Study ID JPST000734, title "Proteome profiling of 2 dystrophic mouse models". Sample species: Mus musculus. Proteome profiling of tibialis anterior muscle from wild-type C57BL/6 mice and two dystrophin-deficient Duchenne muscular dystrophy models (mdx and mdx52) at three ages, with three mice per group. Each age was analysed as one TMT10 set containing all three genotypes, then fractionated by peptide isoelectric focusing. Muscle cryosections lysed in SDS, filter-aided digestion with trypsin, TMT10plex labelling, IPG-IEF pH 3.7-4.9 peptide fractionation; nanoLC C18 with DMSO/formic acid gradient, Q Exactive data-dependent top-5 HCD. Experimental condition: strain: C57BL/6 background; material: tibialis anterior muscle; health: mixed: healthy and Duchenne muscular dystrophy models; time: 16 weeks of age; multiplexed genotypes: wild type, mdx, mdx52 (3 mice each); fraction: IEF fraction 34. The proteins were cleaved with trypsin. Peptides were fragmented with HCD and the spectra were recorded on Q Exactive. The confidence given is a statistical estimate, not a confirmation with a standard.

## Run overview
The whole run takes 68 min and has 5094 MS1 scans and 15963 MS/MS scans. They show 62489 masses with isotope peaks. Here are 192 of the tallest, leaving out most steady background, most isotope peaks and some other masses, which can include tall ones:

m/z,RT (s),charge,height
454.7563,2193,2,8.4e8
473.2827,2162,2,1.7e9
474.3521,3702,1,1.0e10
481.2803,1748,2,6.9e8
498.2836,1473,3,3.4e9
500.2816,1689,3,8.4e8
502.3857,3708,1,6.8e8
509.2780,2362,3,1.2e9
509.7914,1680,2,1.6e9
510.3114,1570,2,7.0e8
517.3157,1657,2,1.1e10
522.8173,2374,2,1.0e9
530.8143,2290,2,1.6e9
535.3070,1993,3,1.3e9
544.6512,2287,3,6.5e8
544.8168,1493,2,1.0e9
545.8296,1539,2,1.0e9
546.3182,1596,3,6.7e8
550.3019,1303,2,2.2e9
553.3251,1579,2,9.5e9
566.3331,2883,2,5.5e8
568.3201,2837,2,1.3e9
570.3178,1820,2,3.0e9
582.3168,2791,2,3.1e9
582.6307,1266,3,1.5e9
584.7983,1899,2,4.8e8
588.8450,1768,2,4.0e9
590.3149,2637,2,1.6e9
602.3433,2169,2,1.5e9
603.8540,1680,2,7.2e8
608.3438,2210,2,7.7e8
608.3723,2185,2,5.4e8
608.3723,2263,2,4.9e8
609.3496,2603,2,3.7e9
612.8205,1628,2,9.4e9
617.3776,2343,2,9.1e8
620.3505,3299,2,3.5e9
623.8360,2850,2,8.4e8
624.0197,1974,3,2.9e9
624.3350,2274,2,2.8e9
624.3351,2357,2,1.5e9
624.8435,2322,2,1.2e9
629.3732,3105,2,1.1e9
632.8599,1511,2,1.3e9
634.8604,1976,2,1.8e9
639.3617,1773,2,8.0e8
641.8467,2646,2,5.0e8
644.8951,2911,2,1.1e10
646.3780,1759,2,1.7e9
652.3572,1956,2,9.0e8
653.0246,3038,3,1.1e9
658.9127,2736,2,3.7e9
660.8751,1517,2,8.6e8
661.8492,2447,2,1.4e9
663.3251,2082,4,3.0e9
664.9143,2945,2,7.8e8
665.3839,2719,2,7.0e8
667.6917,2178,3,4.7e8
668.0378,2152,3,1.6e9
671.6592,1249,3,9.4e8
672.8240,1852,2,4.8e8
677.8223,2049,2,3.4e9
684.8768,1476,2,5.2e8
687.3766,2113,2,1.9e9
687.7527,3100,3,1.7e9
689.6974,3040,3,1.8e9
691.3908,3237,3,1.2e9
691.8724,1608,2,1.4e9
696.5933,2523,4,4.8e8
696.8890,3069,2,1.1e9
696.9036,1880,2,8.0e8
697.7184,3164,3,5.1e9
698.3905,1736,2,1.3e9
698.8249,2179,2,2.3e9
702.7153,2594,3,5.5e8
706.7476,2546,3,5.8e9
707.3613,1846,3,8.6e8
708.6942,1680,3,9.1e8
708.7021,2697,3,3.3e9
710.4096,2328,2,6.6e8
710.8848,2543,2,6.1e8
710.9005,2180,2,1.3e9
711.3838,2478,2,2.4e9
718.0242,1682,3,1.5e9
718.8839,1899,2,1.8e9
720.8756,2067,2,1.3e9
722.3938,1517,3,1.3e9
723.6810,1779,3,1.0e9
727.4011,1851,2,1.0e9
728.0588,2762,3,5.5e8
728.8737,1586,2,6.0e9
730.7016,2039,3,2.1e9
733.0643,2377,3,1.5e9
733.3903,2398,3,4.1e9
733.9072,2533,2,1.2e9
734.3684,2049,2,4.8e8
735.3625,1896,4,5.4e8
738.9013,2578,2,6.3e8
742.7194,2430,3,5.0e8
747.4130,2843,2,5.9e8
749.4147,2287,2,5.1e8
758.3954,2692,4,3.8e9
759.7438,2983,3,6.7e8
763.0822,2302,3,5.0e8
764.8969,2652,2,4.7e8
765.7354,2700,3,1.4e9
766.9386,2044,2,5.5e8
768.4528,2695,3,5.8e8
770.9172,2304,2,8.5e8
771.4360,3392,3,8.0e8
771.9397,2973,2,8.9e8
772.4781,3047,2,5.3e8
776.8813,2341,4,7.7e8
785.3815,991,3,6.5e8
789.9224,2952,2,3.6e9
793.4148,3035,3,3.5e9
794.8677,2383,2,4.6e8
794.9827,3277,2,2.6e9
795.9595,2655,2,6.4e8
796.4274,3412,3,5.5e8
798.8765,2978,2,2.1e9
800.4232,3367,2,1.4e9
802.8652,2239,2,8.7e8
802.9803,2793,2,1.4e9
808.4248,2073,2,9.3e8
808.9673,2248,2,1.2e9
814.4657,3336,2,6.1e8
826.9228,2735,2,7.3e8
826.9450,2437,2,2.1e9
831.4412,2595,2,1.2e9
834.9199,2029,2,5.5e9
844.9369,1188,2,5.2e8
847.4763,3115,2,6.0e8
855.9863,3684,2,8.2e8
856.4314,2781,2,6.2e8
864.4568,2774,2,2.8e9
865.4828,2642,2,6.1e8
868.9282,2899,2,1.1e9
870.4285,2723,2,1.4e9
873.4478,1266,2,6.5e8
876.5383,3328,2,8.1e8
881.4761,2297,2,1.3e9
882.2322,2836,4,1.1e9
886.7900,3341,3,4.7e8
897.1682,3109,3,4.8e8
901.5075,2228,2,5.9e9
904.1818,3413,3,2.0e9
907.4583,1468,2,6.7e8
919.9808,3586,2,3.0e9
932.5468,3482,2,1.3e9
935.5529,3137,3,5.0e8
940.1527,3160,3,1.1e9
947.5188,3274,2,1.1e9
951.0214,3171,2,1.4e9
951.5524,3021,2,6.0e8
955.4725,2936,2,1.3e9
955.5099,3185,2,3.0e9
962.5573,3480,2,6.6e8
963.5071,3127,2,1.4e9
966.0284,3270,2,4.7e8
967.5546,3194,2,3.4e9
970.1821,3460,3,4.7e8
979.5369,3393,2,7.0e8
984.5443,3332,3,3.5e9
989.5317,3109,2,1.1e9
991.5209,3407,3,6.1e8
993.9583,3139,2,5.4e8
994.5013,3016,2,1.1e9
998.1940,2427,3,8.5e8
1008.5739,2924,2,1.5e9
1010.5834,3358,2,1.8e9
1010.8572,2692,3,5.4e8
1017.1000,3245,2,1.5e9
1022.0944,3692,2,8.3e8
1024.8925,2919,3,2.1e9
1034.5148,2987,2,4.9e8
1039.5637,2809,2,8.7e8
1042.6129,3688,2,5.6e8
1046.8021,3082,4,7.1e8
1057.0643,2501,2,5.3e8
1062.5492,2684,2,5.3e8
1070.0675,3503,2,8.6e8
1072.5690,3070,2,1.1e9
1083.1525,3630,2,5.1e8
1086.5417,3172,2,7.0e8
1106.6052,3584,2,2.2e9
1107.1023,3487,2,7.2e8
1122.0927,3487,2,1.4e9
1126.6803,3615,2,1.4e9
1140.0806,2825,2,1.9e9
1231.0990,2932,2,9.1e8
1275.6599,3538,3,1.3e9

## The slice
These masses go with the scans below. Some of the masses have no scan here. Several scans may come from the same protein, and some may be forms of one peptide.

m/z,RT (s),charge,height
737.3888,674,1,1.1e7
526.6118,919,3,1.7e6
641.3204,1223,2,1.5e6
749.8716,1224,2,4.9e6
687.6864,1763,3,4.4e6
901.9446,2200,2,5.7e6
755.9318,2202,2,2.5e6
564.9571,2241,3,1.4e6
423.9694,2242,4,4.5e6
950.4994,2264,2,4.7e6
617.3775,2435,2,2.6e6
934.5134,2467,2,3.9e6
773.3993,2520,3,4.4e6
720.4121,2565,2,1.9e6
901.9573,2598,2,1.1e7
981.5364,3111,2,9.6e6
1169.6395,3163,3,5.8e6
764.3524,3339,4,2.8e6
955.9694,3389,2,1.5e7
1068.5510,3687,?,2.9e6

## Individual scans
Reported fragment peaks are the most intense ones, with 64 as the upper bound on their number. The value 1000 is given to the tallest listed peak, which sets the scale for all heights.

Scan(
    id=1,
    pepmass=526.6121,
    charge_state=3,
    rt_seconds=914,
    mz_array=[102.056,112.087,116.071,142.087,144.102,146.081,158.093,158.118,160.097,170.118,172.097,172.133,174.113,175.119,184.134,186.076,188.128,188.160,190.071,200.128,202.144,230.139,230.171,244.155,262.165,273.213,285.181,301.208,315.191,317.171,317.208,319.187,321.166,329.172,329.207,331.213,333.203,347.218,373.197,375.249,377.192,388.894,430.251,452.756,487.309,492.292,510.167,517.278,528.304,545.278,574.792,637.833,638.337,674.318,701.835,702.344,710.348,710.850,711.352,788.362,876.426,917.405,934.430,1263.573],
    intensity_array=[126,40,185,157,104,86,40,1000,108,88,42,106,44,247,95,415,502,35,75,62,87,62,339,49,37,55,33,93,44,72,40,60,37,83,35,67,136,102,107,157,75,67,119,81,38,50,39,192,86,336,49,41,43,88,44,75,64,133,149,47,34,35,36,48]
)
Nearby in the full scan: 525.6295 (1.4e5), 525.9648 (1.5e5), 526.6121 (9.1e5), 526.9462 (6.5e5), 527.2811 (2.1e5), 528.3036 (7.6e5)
Best match: [TMT6plex]-AEDENEK[TMT6plex]ER (near certain)
Protein: Proteasome adapter and scaffold protein ECM29 (Ecpas, Q6PDI5)
Fragment ions:
175.119 y(1)
331.213 y(3)(2+)
452.756 y(5)(2+)
517.278 y(6)(2+)
574.792 y(7)(2+)
301.208 b(1)
430.251 b(2)
545.278 b(3)
674.318 b(4)
788.362 b(5)
917.405 b(6)
637.833 b(7)(2+)
158.093 y(1)-NH3
273.213 a(1)
102.056 imm(E)
112.087 imm(R-NH3)
230.171 intact tag
638.337 b(7)(2+) iso1

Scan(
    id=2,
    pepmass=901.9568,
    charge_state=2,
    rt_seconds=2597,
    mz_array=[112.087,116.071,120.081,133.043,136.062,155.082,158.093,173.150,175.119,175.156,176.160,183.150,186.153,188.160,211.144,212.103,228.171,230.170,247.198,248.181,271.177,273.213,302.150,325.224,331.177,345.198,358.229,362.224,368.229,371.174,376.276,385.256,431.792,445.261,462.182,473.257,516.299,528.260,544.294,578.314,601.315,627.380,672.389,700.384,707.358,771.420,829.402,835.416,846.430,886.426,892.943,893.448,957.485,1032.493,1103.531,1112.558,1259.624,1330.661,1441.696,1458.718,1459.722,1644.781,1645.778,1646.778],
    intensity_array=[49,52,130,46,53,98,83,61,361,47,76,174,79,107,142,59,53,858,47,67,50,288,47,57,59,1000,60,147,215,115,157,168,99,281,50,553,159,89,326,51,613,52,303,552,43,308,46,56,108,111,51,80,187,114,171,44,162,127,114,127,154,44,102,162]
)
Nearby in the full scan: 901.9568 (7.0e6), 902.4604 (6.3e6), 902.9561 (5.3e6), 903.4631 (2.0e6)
Best match: [TMT6plex]-DQAGVAEGPGFC[Carbamidomethyl]PLR (near certain)
Protein: Collagen type V alpha 3 chain (Col5a3, Q9JLI2)
Fragment ions:
175.119 y(1)
385.256 y(3)
846.430 y(7)
1032.493 y(9)
1103.531 y(10)
1259.624 y(12)
1330.661 y(13)
1458.718 y(14)
345.198 b(1)
473.257 b(2)
544.294 b(3)
601.315 b(4)
700.384 b(5)
771.420 b(6)
957.485 b(8)
158.093 y(1)-NH3
271.177 y(2)-NH3
368.229 y(3)-NH3
528.260 y(4)-NH3
829.402 y(7)-NH3
886.426 y(8)-NH3
1441.696 y(14)-NH3
445.261 a(2)
516.299 a(3)
672.389 a(5)
893.448 precursor-NH3(2+)
155.082 int GP
183.150 int PL-CO
211.144 int PL
212.103 int GPG
302.150 int PGF
371.174 int C[Carbamidomethyl]PL
462.182 int PGFC[Carbamidomethyl]
112.087 imm(R-NH3)
120.081 imm(F)
133.043 imm(C(cam))
230.170 intact tag
1459.722 y(14) iso1

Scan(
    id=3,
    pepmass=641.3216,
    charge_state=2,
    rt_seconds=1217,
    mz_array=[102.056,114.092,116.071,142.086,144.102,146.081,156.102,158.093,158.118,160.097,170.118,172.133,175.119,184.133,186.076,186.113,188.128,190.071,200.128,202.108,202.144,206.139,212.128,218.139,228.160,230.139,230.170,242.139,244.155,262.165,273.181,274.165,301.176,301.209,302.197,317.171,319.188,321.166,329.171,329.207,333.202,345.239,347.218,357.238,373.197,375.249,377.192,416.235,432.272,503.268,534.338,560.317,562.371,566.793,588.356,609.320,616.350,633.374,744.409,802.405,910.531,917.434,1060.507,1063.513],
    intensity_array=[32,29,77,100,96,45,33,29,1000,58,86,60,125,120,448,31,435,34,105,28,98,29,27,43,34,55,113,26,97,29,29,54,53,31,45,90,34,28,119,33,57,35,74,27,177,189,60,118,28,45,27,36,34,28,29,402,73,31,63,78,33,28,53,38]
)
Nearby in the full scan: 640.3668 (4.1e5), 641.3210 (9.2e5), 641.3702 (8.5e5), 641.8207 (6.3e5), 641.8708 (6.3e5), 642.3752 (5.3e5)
Best match: [TMT6plex]-AN[Deamidated]SLQM[Oxidation]SER (likely)
Protein: Nebulin (Neb, A0A571BF58), if the peptide is right
Fragment ions:
175.119 y(1)
301.209 b(1)
416.235 b(2)
503.268 b(3)
616.350 b(4)
744.409 b(5)
158.093 y(1)-NH3
802.405 y(7)-CH4SO
917.434 y(8)-CH4SO
588.356 a(4)
609.320 precursor-CH4SO(2+)
102.056 imm(E)
230.170 intact tag

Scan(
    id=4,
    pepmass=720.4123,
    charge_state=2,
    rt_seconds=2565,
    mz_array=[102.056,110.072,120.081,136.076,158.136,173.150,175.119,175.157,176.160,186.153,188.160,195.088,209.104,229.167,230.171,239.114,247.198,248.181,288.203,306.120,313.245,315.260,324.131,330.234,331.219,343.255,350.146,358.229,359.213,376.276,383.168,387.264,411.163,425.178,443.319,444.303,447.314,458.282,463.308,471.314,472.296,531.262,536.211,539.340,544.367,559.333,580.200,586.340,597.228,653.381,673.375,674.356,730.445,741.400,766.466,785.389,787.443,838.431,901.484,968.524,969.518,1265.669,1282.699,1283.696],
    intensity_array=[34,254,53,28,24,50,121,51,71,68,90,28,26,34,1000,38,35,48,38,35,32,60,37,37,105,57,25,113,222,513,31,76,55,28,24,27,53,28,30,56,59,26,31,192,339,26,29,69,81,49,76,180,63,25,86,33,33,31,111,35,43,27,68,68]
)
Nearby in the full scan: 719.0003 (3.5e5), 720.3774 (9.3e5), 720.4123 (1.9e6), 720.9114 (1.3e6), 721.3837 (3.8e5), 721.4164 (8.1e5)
Best match: [TMT6plex]-Q[Deamidated]LSDLNYK[TMT6plex] (near certain)
Protein: Nebulin (Neb, A0A571BF58)
Fragment ions:
376.276 y(1)
539.340 y(2)
653.381 y(3)
766.466 y(4)
968.524 y(6)
359.213 b(1)
472.296 b(2)
559.333 b(3)
674.356 b(4)
787.443 b(5)
901.484 b(6)
331.219 a(1)
444.303 a(2)
136.076 imm(Y)
230.171 intact tag

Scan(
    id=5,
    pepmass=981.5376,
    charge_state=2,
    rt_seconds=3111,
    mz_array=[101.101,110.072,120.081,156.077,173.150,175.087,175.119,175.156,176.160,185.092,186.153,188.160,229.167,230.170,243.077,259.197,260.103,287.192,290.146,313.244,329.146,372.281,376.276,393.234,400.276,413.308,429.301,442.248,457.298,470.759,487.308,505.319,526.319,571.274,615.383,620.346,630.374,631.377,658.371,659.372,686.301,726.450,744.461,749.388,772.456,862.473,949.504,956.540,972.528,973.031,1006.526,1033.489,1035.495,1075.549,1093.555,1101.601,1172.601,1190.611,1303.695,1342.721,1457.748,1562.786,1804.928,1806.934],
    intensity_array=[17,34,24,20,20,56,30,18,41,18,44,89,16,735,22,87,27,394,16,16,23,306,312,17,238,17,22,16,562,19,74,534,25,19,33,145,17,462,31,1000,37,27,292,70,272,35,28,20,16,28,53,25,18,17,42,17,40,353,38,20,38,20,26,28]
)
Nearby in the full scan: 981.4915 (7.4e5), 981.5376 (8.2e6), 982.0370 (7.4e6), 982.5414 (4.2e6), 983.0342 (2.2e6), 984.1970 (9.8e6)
Best match: [TMT6plex]-GIGW[Oxidation]IPSGSLEDEK[TMT6plex] (very likely)
Protein: Nebulin (Neb, A0A571BF58)
Fragment ions:
376.276 y(1)
505.319 y(2)
620.346 y(3)
749.388 y(4)
862.473 y(5)
949.504 y(6)
1006.526 y(7)
1093.555 y(8)
1190.611 y(9)
1303.695 y(10)
1562.786 y(12)
287.192 b(1)
400.276 b(2)
457.298 b(3)
659.372 b(4)
772.456 b(5)
956.540 b(7)
1342.721 b(11)
1457.748 b(12)
487.308 y(2)-H2O
1075.549 y(8)-H2O
1172.601 y(9)-H2O
259.197 a(1)
372.281 a(2)
429.301 a(3)
631.377 a(4)
744.461 a(5)
972.528 precursor-H2O(2+)
185.092 int PS
260.103 int GW[Oxidation]
329.146 int PSGS
571.274 int PSGSLE
230.170 intact tag
973.031 precursor-H2O(2+) iso1

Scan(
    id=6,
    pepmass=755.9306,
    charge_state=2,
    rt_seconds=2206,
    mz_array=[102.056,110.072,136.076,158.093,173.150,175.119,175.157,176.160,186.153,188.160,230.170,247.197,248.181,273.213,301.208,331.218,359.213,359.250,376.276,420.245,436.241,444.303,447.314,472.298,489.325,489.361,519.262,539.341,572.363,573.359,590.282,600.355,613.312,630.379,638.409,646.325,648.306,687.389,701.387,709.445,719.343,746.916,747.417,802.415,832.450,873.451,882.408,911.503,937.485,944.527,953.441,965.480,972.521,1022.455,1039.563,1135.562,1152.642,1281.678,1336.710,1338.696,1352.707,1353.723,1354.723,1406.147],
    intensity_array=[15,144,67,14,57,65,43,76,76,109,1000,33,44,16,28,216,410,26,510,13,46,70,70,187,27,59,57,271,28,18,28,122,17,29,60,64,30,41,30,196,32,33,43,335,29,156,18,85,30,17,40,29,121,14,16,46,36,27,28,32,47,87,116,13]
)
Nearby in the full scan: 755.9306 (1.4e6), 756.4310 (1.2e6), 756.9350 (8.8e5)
Best match: [TMT6plex]-ELQSDAVYK[TMT6plex] (near certain)
Protein: Nebulin (Neb, A0A571BF58)
Fragment ions:
376.276 y(1)
539.341 y(2)
638.409 y(3)
709.445 y(4)
911.503 y(6)
1039.563 y(7)
1152.642 y(8)
359.213 b(1)
472.298 b(2)
600.355 b(3)
687.389 b(4)
802.415 b(5)
873.451 b(6)
972.521 b(7)
359.250 y(1)-NH3
331.218 a(1)
444.303 a(2)
572.363 a(3)
944.527 a(7)
747.417 precursor-NH3(2+)
102.056 imm(E)
136.076 imm(Y)
230.170 intact tag

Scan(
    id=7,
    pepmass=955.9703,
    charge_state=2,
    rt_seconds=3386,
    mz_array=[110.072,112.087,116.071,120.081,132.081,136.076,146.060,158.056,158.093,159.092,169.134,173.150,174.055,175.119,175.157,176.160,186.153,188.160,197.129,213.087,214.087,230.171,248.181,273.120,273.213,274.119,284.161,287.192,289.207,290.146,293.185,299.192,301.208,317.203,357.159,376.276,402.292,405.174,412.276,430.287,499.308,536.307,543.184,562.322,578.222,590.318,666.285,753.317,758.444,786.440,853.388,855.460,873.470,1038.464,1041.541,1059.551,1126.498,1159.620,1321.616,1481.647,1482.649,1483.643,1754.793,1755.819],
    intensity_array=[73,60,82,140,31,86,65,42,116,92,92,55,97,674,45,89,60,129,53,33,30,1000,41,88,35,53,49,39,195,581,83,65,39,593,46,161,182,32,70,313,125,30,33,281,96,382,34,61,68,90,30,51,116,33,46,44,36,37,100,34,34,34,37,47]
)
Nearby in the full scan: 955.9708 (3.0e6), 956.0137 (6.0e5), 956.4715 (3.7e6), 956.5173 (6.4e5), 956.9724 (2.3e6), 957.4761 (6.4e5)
Best match: [TMT6plex]-SLC[Carbamidomethyl]PVSWVSAW[Trp->Kynurenin]DDR (very likely)
Protein: Cytochrome c oxidase subunit 6B1 (Cox6b1, P56391)
Fragment ions:
175.119 y(1)
290.146 y(2)
405.174 y(3)
666.285 y(5)
753.317 y(6)
1038.464 y(8)
1321.616 y(11)
1481.647 y(12)
317.203 b(1)
430.287 b(2)
590.318 b(3)
786.440 b(5)
873.470 b(6)
1059.551 b(7)
158.093 y(1)-NH3
273.120 y(2)-NH3
578.222 y(4)-NH3
412.276 b(2)-H2O
855.460 b(6)-H2O
1041.541 b(7)-H2O
289.207 a(1)
402.292 a(2)
562.322 a(3)
758.444 a(5)
169.134 int PV-CO
197.129 int PV
274.119 int SW
284.161 int PVS
357.159 int C[Carbamidomethyl]PV
112.087 imm(R-NH3)
159.092 imm(W)
230.171 intact tag
1482.649 y(12) iso1
1483.643 y(12) iso2

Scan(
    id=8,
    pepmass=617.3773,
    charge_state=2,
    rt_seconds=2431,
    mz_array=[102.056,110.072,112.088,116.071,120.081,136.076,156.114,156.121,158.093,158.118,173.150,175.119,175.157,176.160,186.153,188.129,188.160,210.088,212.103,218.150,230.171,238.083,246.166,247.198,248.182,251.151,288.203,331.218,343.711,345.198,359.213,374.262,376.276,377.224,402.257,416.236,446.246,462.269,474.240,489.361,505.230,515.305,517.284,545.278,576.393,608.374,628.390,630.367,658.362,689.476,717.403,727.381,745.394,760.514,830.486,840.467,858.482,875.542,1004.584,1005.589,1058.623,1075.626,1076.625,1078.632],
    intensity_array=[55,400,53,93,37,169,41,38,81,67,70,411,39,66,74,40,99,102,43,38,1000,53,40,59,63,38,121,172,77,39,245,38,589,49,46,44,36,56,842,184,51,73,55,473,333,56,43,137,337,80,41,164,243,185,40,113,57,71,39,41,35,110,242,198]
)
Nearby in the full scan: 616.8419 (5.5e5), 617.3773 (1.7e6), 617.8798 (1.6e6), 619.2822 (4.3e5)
Best match: [TMT6plex]-EDAISIK[TMT6plex] (near certain)
Protein: Nebulin (Neb, A0A571BF58)
Fragment ions:
376.276 y(1)
489.361 y(2)
576.393 y(3)
689.476 y(4)
760.514 y(5)
875.542 y(6)
359.213 b(1)
474.240 b(2)
545.278 b(3)
658.362 b(4)
745.394 b(5)
858.482 b(6)
727.381 b(5)-H2O
840.467 b(6)-H2O
331.218 a(1)
446.246 a(2)
517.284 a(3)
630.367 a(4)
717.403 a(5)
830.486 a(6)
608.374 precursor-H2O(2+)
102.056 imm(E)
230.171 intact tag

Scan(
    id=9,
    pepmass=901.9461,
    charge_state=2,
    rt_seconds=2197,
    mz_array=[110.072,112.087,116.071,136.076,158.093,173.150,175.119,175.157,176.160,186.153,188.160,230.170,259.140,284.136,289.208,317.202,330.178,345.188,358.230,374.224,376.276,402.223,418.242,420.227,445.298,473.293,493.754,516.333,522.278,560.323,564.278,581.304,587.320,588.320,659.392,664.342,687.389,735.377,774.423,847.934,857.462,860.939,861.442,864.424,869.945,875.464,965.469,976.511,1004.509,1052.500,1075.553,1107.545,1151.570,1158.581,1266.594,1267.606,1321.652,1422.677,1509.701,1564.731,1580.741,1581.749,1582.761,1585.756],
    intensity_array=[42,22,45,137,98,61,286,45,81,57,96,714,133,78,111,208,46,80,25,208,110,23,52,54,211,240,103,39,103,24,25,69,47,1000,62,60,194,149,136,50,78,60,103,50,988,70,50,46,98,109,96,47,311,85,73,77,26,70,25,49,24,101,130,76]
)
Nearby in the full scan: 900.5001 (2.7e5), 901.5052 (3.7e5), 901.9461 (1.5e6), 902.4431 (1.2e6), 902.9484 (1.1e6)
Best match: [TMT6plex]-SGVDVSTEAM[Oxidation]YAATR (near certain)
Protein: Glutamyl-tRNA(Gln) amidotransferase subunit A, mitochondrial (Qrsl1, Q9CZN8)
Fragment ions:
175.119 y(1)
418.242 y(4)
581.304 y(5)
317.202 b(1)
374.224 b(2)
473.293 b(3)
588.320 b(4)
687.389 b(5)
774.423 b(6)
875.464 b(7)
1004.509 b(8)
1075.553 b(9)
158.093 y(1)-NH3
259.140 y(2)-NH3
330.178 y(3)-NH3
564.278 y(5)-NH3
664.342 y(6)-CH4SO
735.377 y(7)-CH4SO
864.424 y(8)-CH4SO
965.469 y(9)-CH4SO
1052.500 y(10)-CH4SO
1151.570 y(11)-CH4SO
1266.594 y(12)-CH4SO
857.462 b(7)-H2O
1158.581 b(10)-CH4SO
1321.652 b(11)-CH4SO
1509.701 b(13)-H2O
289.208 a(1)
445.298 a(3)
560.323 a(4)
659.392 a(5)
976.511 a(8)
869.945 precursor-CH4SO(2+)
112.087 imm(R-NH3)
136.076 imm(Y)
230.170 intact tag
1267.606 y(12)-CH4SO iso1

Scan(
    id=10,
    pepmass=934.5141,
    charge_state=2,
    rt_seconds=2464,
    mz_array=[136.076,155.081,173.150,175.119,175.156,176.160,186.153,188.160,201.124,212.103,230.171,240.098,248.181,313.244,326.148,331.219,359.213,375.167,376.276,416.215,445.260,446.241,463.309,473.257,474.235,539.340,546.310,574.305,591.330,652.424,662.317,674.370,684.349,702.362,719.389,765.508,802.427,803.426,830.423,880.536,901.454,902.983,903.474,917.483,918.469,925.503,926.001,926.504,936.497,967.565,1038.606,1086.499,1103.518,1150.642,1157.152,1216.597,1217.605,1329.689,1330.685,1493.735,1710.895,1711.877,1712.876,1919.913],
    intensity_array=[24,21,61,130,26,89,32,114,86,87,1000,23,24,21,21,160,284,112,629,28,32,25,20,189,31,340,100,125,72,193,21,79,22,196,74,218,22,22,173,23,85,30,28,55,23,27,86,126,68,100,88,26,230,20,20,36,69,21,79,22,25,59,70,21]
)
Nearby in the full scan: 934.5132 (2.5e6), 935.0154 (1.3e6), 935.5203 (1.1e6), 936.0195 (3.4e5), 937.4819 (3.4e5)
Best match: [TMT6plex]-Q[Deamidated]NTQQASDILYK[TMT6plex] (very likely)
Protein: Nebulin (Neb, A0A571BF58)
Fragment ions:
376.276 y(1)
539.340 y(2)
652.424 y(3)
765.508 y(4)
880.536 y(5)
967.565 y(6)
1038.606 y(7)
359.213 b(1)
473.257 b(2)
574.305 b(3)
702.362 b(4)
830.423 b(5)
901.454 b(6)
1103.518 b(8)
1216.597 b(9)
1329.689 b(10)
684.349 b(4)-H2O
1086.499 b(8)-NH3
331.219 a(1)
445.260 a(2)
546.310 a(3)
674.370 a(4)
802.427 a(5)
925.503 precursor-H2O(2+)
926.001 precursor-NH3(2+)
136.076 imm(Y)
230.171 intact tag
803.426 a(5) iso1
926.504 precursor-NH3(2+) iso1

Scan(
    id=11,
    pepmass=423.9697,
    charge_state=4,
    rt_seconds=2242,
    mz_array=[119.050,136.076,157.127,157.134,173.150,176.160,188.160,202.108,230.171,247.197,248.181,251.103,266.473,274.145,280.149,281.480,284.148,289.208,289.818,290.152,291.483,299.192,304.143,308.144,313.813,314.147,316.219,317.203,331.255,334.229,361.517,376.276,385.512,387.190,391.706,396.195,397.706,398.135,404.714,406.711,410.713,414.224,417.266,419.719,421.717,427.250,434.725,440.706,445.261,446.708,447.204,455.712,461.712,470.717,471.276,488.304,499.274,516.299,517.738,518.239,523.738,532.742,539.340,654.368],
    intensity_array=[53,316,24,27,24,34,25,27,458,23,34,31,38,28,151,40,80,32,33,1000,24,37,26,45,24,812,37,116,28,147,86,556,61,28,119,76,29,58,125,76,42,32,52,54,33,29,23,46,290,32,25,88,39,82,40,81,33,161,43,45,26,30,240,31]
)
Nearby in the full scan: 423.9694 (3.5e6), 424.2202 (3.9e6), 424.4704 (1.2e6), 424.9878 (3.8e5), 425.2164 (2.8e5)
Best match: [TMT6plex]-SQAIASDVDYK[TMT6plex] with a calcium ion in place of two protons (+37.947 Da) (unlocalised) (very likely)
Protein: Nebulin (Neb, A0A571BF58)
Fragment ions:
376.276 y(1)
539.340 y(2)
396.195 y(4)(2+)
532.742 y(7)(2+)
317.203 b(1)
445.261 b(2)
516.299 b(3)
387.190 y(4)-H2O(2+)
523.738 y(7)-H2O(2+)
427.250 b(2)-H2O
499.274 b(3)-NH3
289.208 a(1)
417.266 a(2)
488.304 a(3)
136.076 imm(Y)
230.171 intact tag

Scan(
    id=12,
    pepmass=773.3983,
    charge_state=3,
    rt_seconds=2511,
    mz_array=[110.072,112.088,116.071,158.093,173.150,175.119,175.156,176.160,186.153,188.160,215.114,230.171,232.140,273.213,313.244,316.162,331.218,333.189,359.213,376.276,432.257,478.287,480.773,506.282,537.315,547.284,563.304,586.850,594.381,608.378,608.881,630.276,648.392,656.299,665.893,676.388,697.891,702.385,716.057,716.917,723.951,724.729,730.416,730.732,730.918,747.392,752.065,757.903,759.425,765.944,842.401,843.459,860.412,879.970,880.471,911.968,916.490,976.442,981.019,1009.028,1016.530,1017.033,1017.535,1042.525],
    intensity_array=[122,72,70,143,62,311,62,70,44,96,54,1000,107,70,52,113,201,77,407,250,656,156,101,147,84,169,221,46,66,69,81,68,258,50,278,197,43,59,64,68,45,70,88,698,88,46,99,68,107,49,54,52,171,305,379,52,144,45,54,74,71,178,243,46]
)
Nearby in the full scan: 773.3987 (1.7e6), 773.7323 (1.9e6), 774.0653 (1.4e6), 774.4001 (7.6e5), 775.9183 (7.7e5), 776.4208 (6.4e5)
Best match: [TMT6plex]-EFGIM[Oxidation]VK[TMT6plex]DEM[Oxidation]TDVTGR (near certain)
Protein: Protein argonaute-2 (Ago2, Q8CJG0)
Fragment ions:
175.119 y(1)
232.140 y(2)
333.189 y(3)
432.257 y(4)
547.284 y(5)
359.213 b(1)
506.282 b(2)
563.304 b(3)
676.388 b(4)
697.891 b(8)(2+)
158.093 y(1)-NH3
215.114 y(2)-NH3
316.162 y(3)-NH3
860.412 y(8)-CH4SO
759.425 b(5)-CH4SO
331.218 a(1)
478.287 a(2)
648.392 a(4)
752.065 precursor-CH4SO(3+)
112.088 imm(R-NH3)
230.171 intact tag

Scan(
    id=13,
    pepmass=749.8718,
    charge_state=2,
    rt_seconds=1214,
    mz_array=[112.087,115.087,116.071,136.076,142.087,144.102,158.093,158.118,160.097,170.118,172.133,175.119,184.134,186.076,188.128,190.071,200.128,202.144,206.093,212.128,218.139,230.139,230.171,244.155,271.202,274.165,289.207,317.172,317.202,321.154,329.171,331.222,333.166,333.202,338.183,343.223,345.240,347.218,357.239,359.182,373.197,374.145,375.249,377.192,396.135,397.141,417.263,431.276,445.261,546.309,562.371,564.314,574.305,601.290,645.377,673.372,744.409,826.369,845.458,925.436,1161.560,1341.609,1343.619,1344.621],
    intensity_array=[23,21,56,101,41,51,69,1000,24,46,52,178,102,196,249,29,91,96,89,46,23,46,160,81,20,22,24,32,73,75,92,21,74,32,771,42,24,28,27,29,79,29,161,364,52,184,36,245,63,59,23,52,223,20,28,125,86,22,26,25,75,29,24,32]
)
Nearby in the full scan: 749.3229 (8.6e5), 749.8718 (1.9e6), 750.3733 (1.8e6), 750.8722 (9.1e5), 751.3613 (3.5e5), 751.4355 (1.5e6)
Best match: [TMT6plex]-SQEVATNSN[Deamidated]YR (near certain)
Protein: Nebulin (Neb, A0A571BF58)
Fragment ions:
175.119 y(1)
338.183 y(2)
826.369 y(7)
925.436 y(8)
317.202 b(1)
445.261 b(2)
574.305 b(3)
673.372 b(4)
744.409 b(5)
845.458 b(6)
1161.560 b(9)
158.093 y(1)-NH3
321.154 y(2)-NH3
289.207 a(1)
417.263 a(2)
546.309 a(3)
645.377 a(4)
112.087 imm(R-NH3)
136.076 imm(Y)
230.171 intact tag

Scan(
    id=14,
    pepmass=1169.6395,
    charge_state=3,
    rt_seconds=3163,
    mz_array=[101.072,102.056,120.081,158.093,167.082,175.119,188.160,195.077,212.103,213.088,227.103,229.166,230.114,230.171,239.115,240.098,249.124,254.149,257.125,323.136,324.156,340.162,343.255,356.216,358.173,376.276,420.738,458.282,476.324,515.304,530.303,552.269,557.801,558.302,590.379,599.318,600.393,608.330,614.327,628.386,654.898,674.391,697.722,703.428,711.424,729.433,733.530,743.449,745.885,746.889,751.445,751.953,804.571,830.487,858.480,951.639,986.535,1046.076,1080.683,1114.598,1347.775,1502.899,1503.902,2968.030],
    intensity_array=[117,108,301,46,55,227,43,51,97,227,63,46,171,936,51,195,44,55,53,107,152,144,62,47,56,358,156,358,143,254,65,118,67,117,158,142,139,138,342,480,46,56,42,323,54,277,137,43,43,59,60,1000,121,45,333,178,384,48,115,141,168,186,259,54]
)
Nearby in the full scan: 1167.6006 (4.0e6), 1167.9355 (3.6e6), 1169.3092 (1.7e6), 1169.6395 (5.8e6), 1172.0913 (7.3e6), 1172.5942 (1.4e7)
Best match: [TMT6plex]-K[Succinyl]GLTEQQTQFTSLPDPPEVEFAK[TMT6plex]K[TMT6plex] selected as M+1 (very likely)
Protein: Nebulin (Neb, A0A571BF58)
Fragment ions:
376.276 y(1)
733.530 y(2)
804.571 y(3)
951.639 y(4)
476.324 y(4)(2+)
1080.683 y(5)
590.379 y(6)(2+)
654.898 y(7)(2+)
703.428 y(8)(2+)
1502.899 y(9)
751.953 y(9)(2+)
458.282 b(1)
515.304 b(2)
628.386 b(3)
729.433 b(4)
858.480 b(5)
986.535 b(6)
1114.598 b(7)
557.801 b(7)(2+)
608.330 b(8)(2+)
745.885 b(10)(2+)
711.424 b(4)-H2O
356.216 b(4)-H2O(2+)
420.738 b(5)-H2O(2+)
599.318 b(8)-H2O(2+)
600.393 a(3)
830.487 a(5)
212.103 int QT-H2O
213.088 int PD
227.103 int PE
230.114 int QT
249.124 int FT
257.125 int QQ
324.156 int PPE
340.162 int QQT-H2O
358.173 int QQT
552.269 int PPEVE
101.072 imm(Q)
102.056 imm(E)
120.081 imm(F)
230.171 intact tag
558.302 b(7)(2+) iso1
1503.902 y(9) iso1

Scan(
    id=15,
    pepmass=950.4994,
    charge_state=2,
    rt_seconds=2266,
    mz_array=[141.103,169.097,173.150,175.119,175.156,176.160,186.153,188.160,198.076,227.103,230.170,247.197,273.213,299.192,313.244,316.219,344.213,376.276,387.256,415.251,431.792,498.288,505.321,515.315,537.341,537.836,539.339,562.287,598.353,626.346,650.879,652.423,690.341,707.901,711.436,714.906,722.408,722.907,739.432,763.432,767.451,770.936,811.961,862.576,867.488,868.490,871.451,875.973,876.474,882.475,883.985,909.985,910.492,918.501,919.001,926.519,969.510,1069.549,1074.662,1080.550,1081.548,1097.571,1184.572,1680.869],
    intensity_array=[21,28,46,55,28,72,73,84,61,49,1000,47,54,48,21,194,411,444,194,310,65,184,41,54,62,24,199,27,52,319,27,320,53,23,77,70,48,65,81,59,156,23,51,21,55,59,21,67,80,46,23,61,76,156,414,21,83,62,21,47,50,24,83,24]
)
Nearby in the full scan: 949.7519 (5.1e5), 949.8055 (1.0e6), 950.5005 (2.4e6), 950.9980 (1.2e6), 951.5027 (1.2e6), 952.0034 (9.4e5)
Best match: [TMT6plex]-NAM[Oxidation]QIQSDN[Deamidated]LYK[TMT6plex] (near certain)
Protein: Nebulin (Neb, A0A571BF58)
Fragment ions:
376.276 y(1)
539.339 y(2)
652.423 y(3)
767.451 y(4)
882.475 y(5)
969.510 y(6)
1097.571 y(7)
344.213 b(1)
415.251 b(2)
562.287 b(3)
690.341 b(4)
1080.550 y(7)-NH3
498.288 b(3)-CH4SO
626.346 b(4)-CH4SO
739.432 b(5)-CH4SO
867.488 b(6)-CH4SO
1069.549 b(8)-CH4SO
1184.572 b(9)-CH4SO
316.219 a(1)
387.256 a(2)
918.501 precursor-CH4SO(2+)
230.170 intact tag
868.490 b(6)-CH4SO iso1
1081.548 y(7)-NH3 iso1

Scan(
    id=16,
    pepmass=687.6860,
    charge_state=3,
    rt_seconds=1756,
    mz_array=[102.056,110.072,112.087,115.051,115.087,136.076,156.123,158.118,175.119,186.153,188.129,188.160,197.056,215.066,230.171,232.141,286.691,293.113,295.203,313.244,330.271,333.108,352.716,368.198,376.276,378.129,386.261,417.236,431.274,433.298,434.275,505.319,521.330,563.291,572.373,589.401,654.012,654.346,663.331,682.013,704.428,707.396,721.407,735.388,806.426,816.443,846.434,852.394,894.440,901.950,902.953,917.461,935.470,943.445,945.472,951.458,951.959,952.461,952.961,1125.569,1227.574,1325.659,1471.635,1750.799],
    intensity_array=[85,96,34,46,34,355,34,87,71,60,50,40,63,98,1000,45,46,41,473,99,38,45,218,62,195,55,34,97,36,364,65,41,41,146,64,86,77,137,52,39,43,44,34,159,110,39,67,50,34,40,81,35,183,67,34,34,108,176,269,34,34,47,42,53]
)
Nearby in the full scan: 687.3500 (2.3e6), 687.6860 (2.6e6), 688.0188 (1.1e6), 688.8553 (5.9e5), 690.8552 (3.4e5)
Best match: [TMT6plex]-NYK[Succinyl]AEYEEDRGK[TMT6plex] selected as M+1 (very likely)
Protein: Nebulin (Neb, A0A571BF58)
Fragment ions:
376.276 y(1)
433.298 y(2)
589.401 y(3)
295.203 y(3)(2+)
704.428 y(4)
352.716 y(4)(2+)
417.236 y(5)(2+)
1125.569 y(7)
563.291 y(7)(2+)
1325.659 y(9)
663.331 y(9)(2+)
735.388 b(3)
368.198 b(3)(2+)
806.426 b(4)
935.470 b(5)
1227.574 b(7)
1471.635 b(9)
572.373 y(3)-NH3
286.691 y(3)-NH3(2+)
816.443 y(5)-NH3
917.461 b(5)-H2O
707.396 a(3)
293.113 int EY
102.056 imm(E)
112.087 imm(R-NH3)
136.076 imm(Y)
230.171 intact tag

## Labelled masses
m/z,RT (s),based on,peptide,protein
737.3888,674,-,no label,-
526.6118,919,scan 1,[TMT6plex]-AEDENEK[TMT6plex]ER,Ecpas
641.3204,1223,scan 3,[TMT6plex]-AN[Deamidated]SLQM[Oxidation]SER (uncertain),"Neb, if the peptide is right"
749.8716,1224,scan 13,[TMT6plex]-SQEVATNSN[Deamidated]YR,Neb
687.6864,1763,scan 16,[TMT6plex]-NYK[Succinyl]AEYEEDRGK[TMT6plex] selected as M+1,Neb
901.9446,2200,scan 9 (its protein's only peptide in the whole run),[TMT6plex]-SGVDVSTEAM[Oxidation]YAATR,Qrsl1 (rests on one peptide)
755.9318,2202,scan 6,[TMT6plex]-ELQSDAVYK[TMT6plex],Neb
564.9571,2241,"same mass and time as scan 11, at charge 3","[TMT6plex]-SQAIASDVDYK[TMT6plex], carrying a calcium ion in place of two protons (+37.947 Da) at an undetermined site",Neb
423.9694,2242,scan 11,[TMT6plex]-SQAIASDVDYK[TMT6plex] with a calcium ion in place of two protons (+37.947 Da); the site is not settled,Neb
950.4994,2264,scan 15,[TMT6plex]-NAM[Oxidation]QIQSDN[Deamidated]LYK[TMT6plex],Neb
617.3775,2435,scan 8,[TMT6plex]-EDAISIK[TMT6plex],Neb
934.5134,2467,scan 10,[TMT6plex]-Q[Deamidated]NTQQASDILYK[TMT6plex],Neb
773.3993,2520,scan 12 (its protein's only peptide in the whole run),[TMT6plex]-EFGIM[Oxidation]VK[TMT6plex]DEM[Oxidation]TDVTGR,Ago2 (rests on one peptide)
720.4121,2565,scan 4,[TMT6plex]-Q[Deamidated]LSDLNYK[TMT6plex],Neb
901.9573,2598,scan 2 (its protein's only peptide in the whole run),[TMT6plex]-DQAGVAEGPGFC[Carbamidomethyl]PLR,Col5a3 (rests on one peptide)
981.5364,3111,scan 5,[TMT6plex]-GIGW[Oxidation]IPSGSLEDEK[TMT6plex],Neb
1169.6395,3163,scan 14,[TMT6plex]-K[Succinyl]GLTEQQTQFTSLPDPPEVEFAK[TMT6plex]K[TMT6plex] selected as M+1,Neb
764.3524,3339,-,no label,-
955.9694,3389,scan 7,[TMT6plex]-SLC[Carbamidomethyl]PVSWVSAW[Trp->Kynurenin]DDR,Cox6b1
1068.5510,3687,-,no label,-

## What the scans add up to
- Scans 4, 5, 6, 8, 10, 11, 13, 14, 15 and 16: 10 peptides of Nebulin (Neb, A0A571BF58). These scans cover residues 239-262, 452-463, 515-522, 903-913, 1246-1257, 1635-1645, 1665-1676, 2659-2672, 3984-3990 and 4829-4837 of its 7523 residues. Scan 3 may belong here too.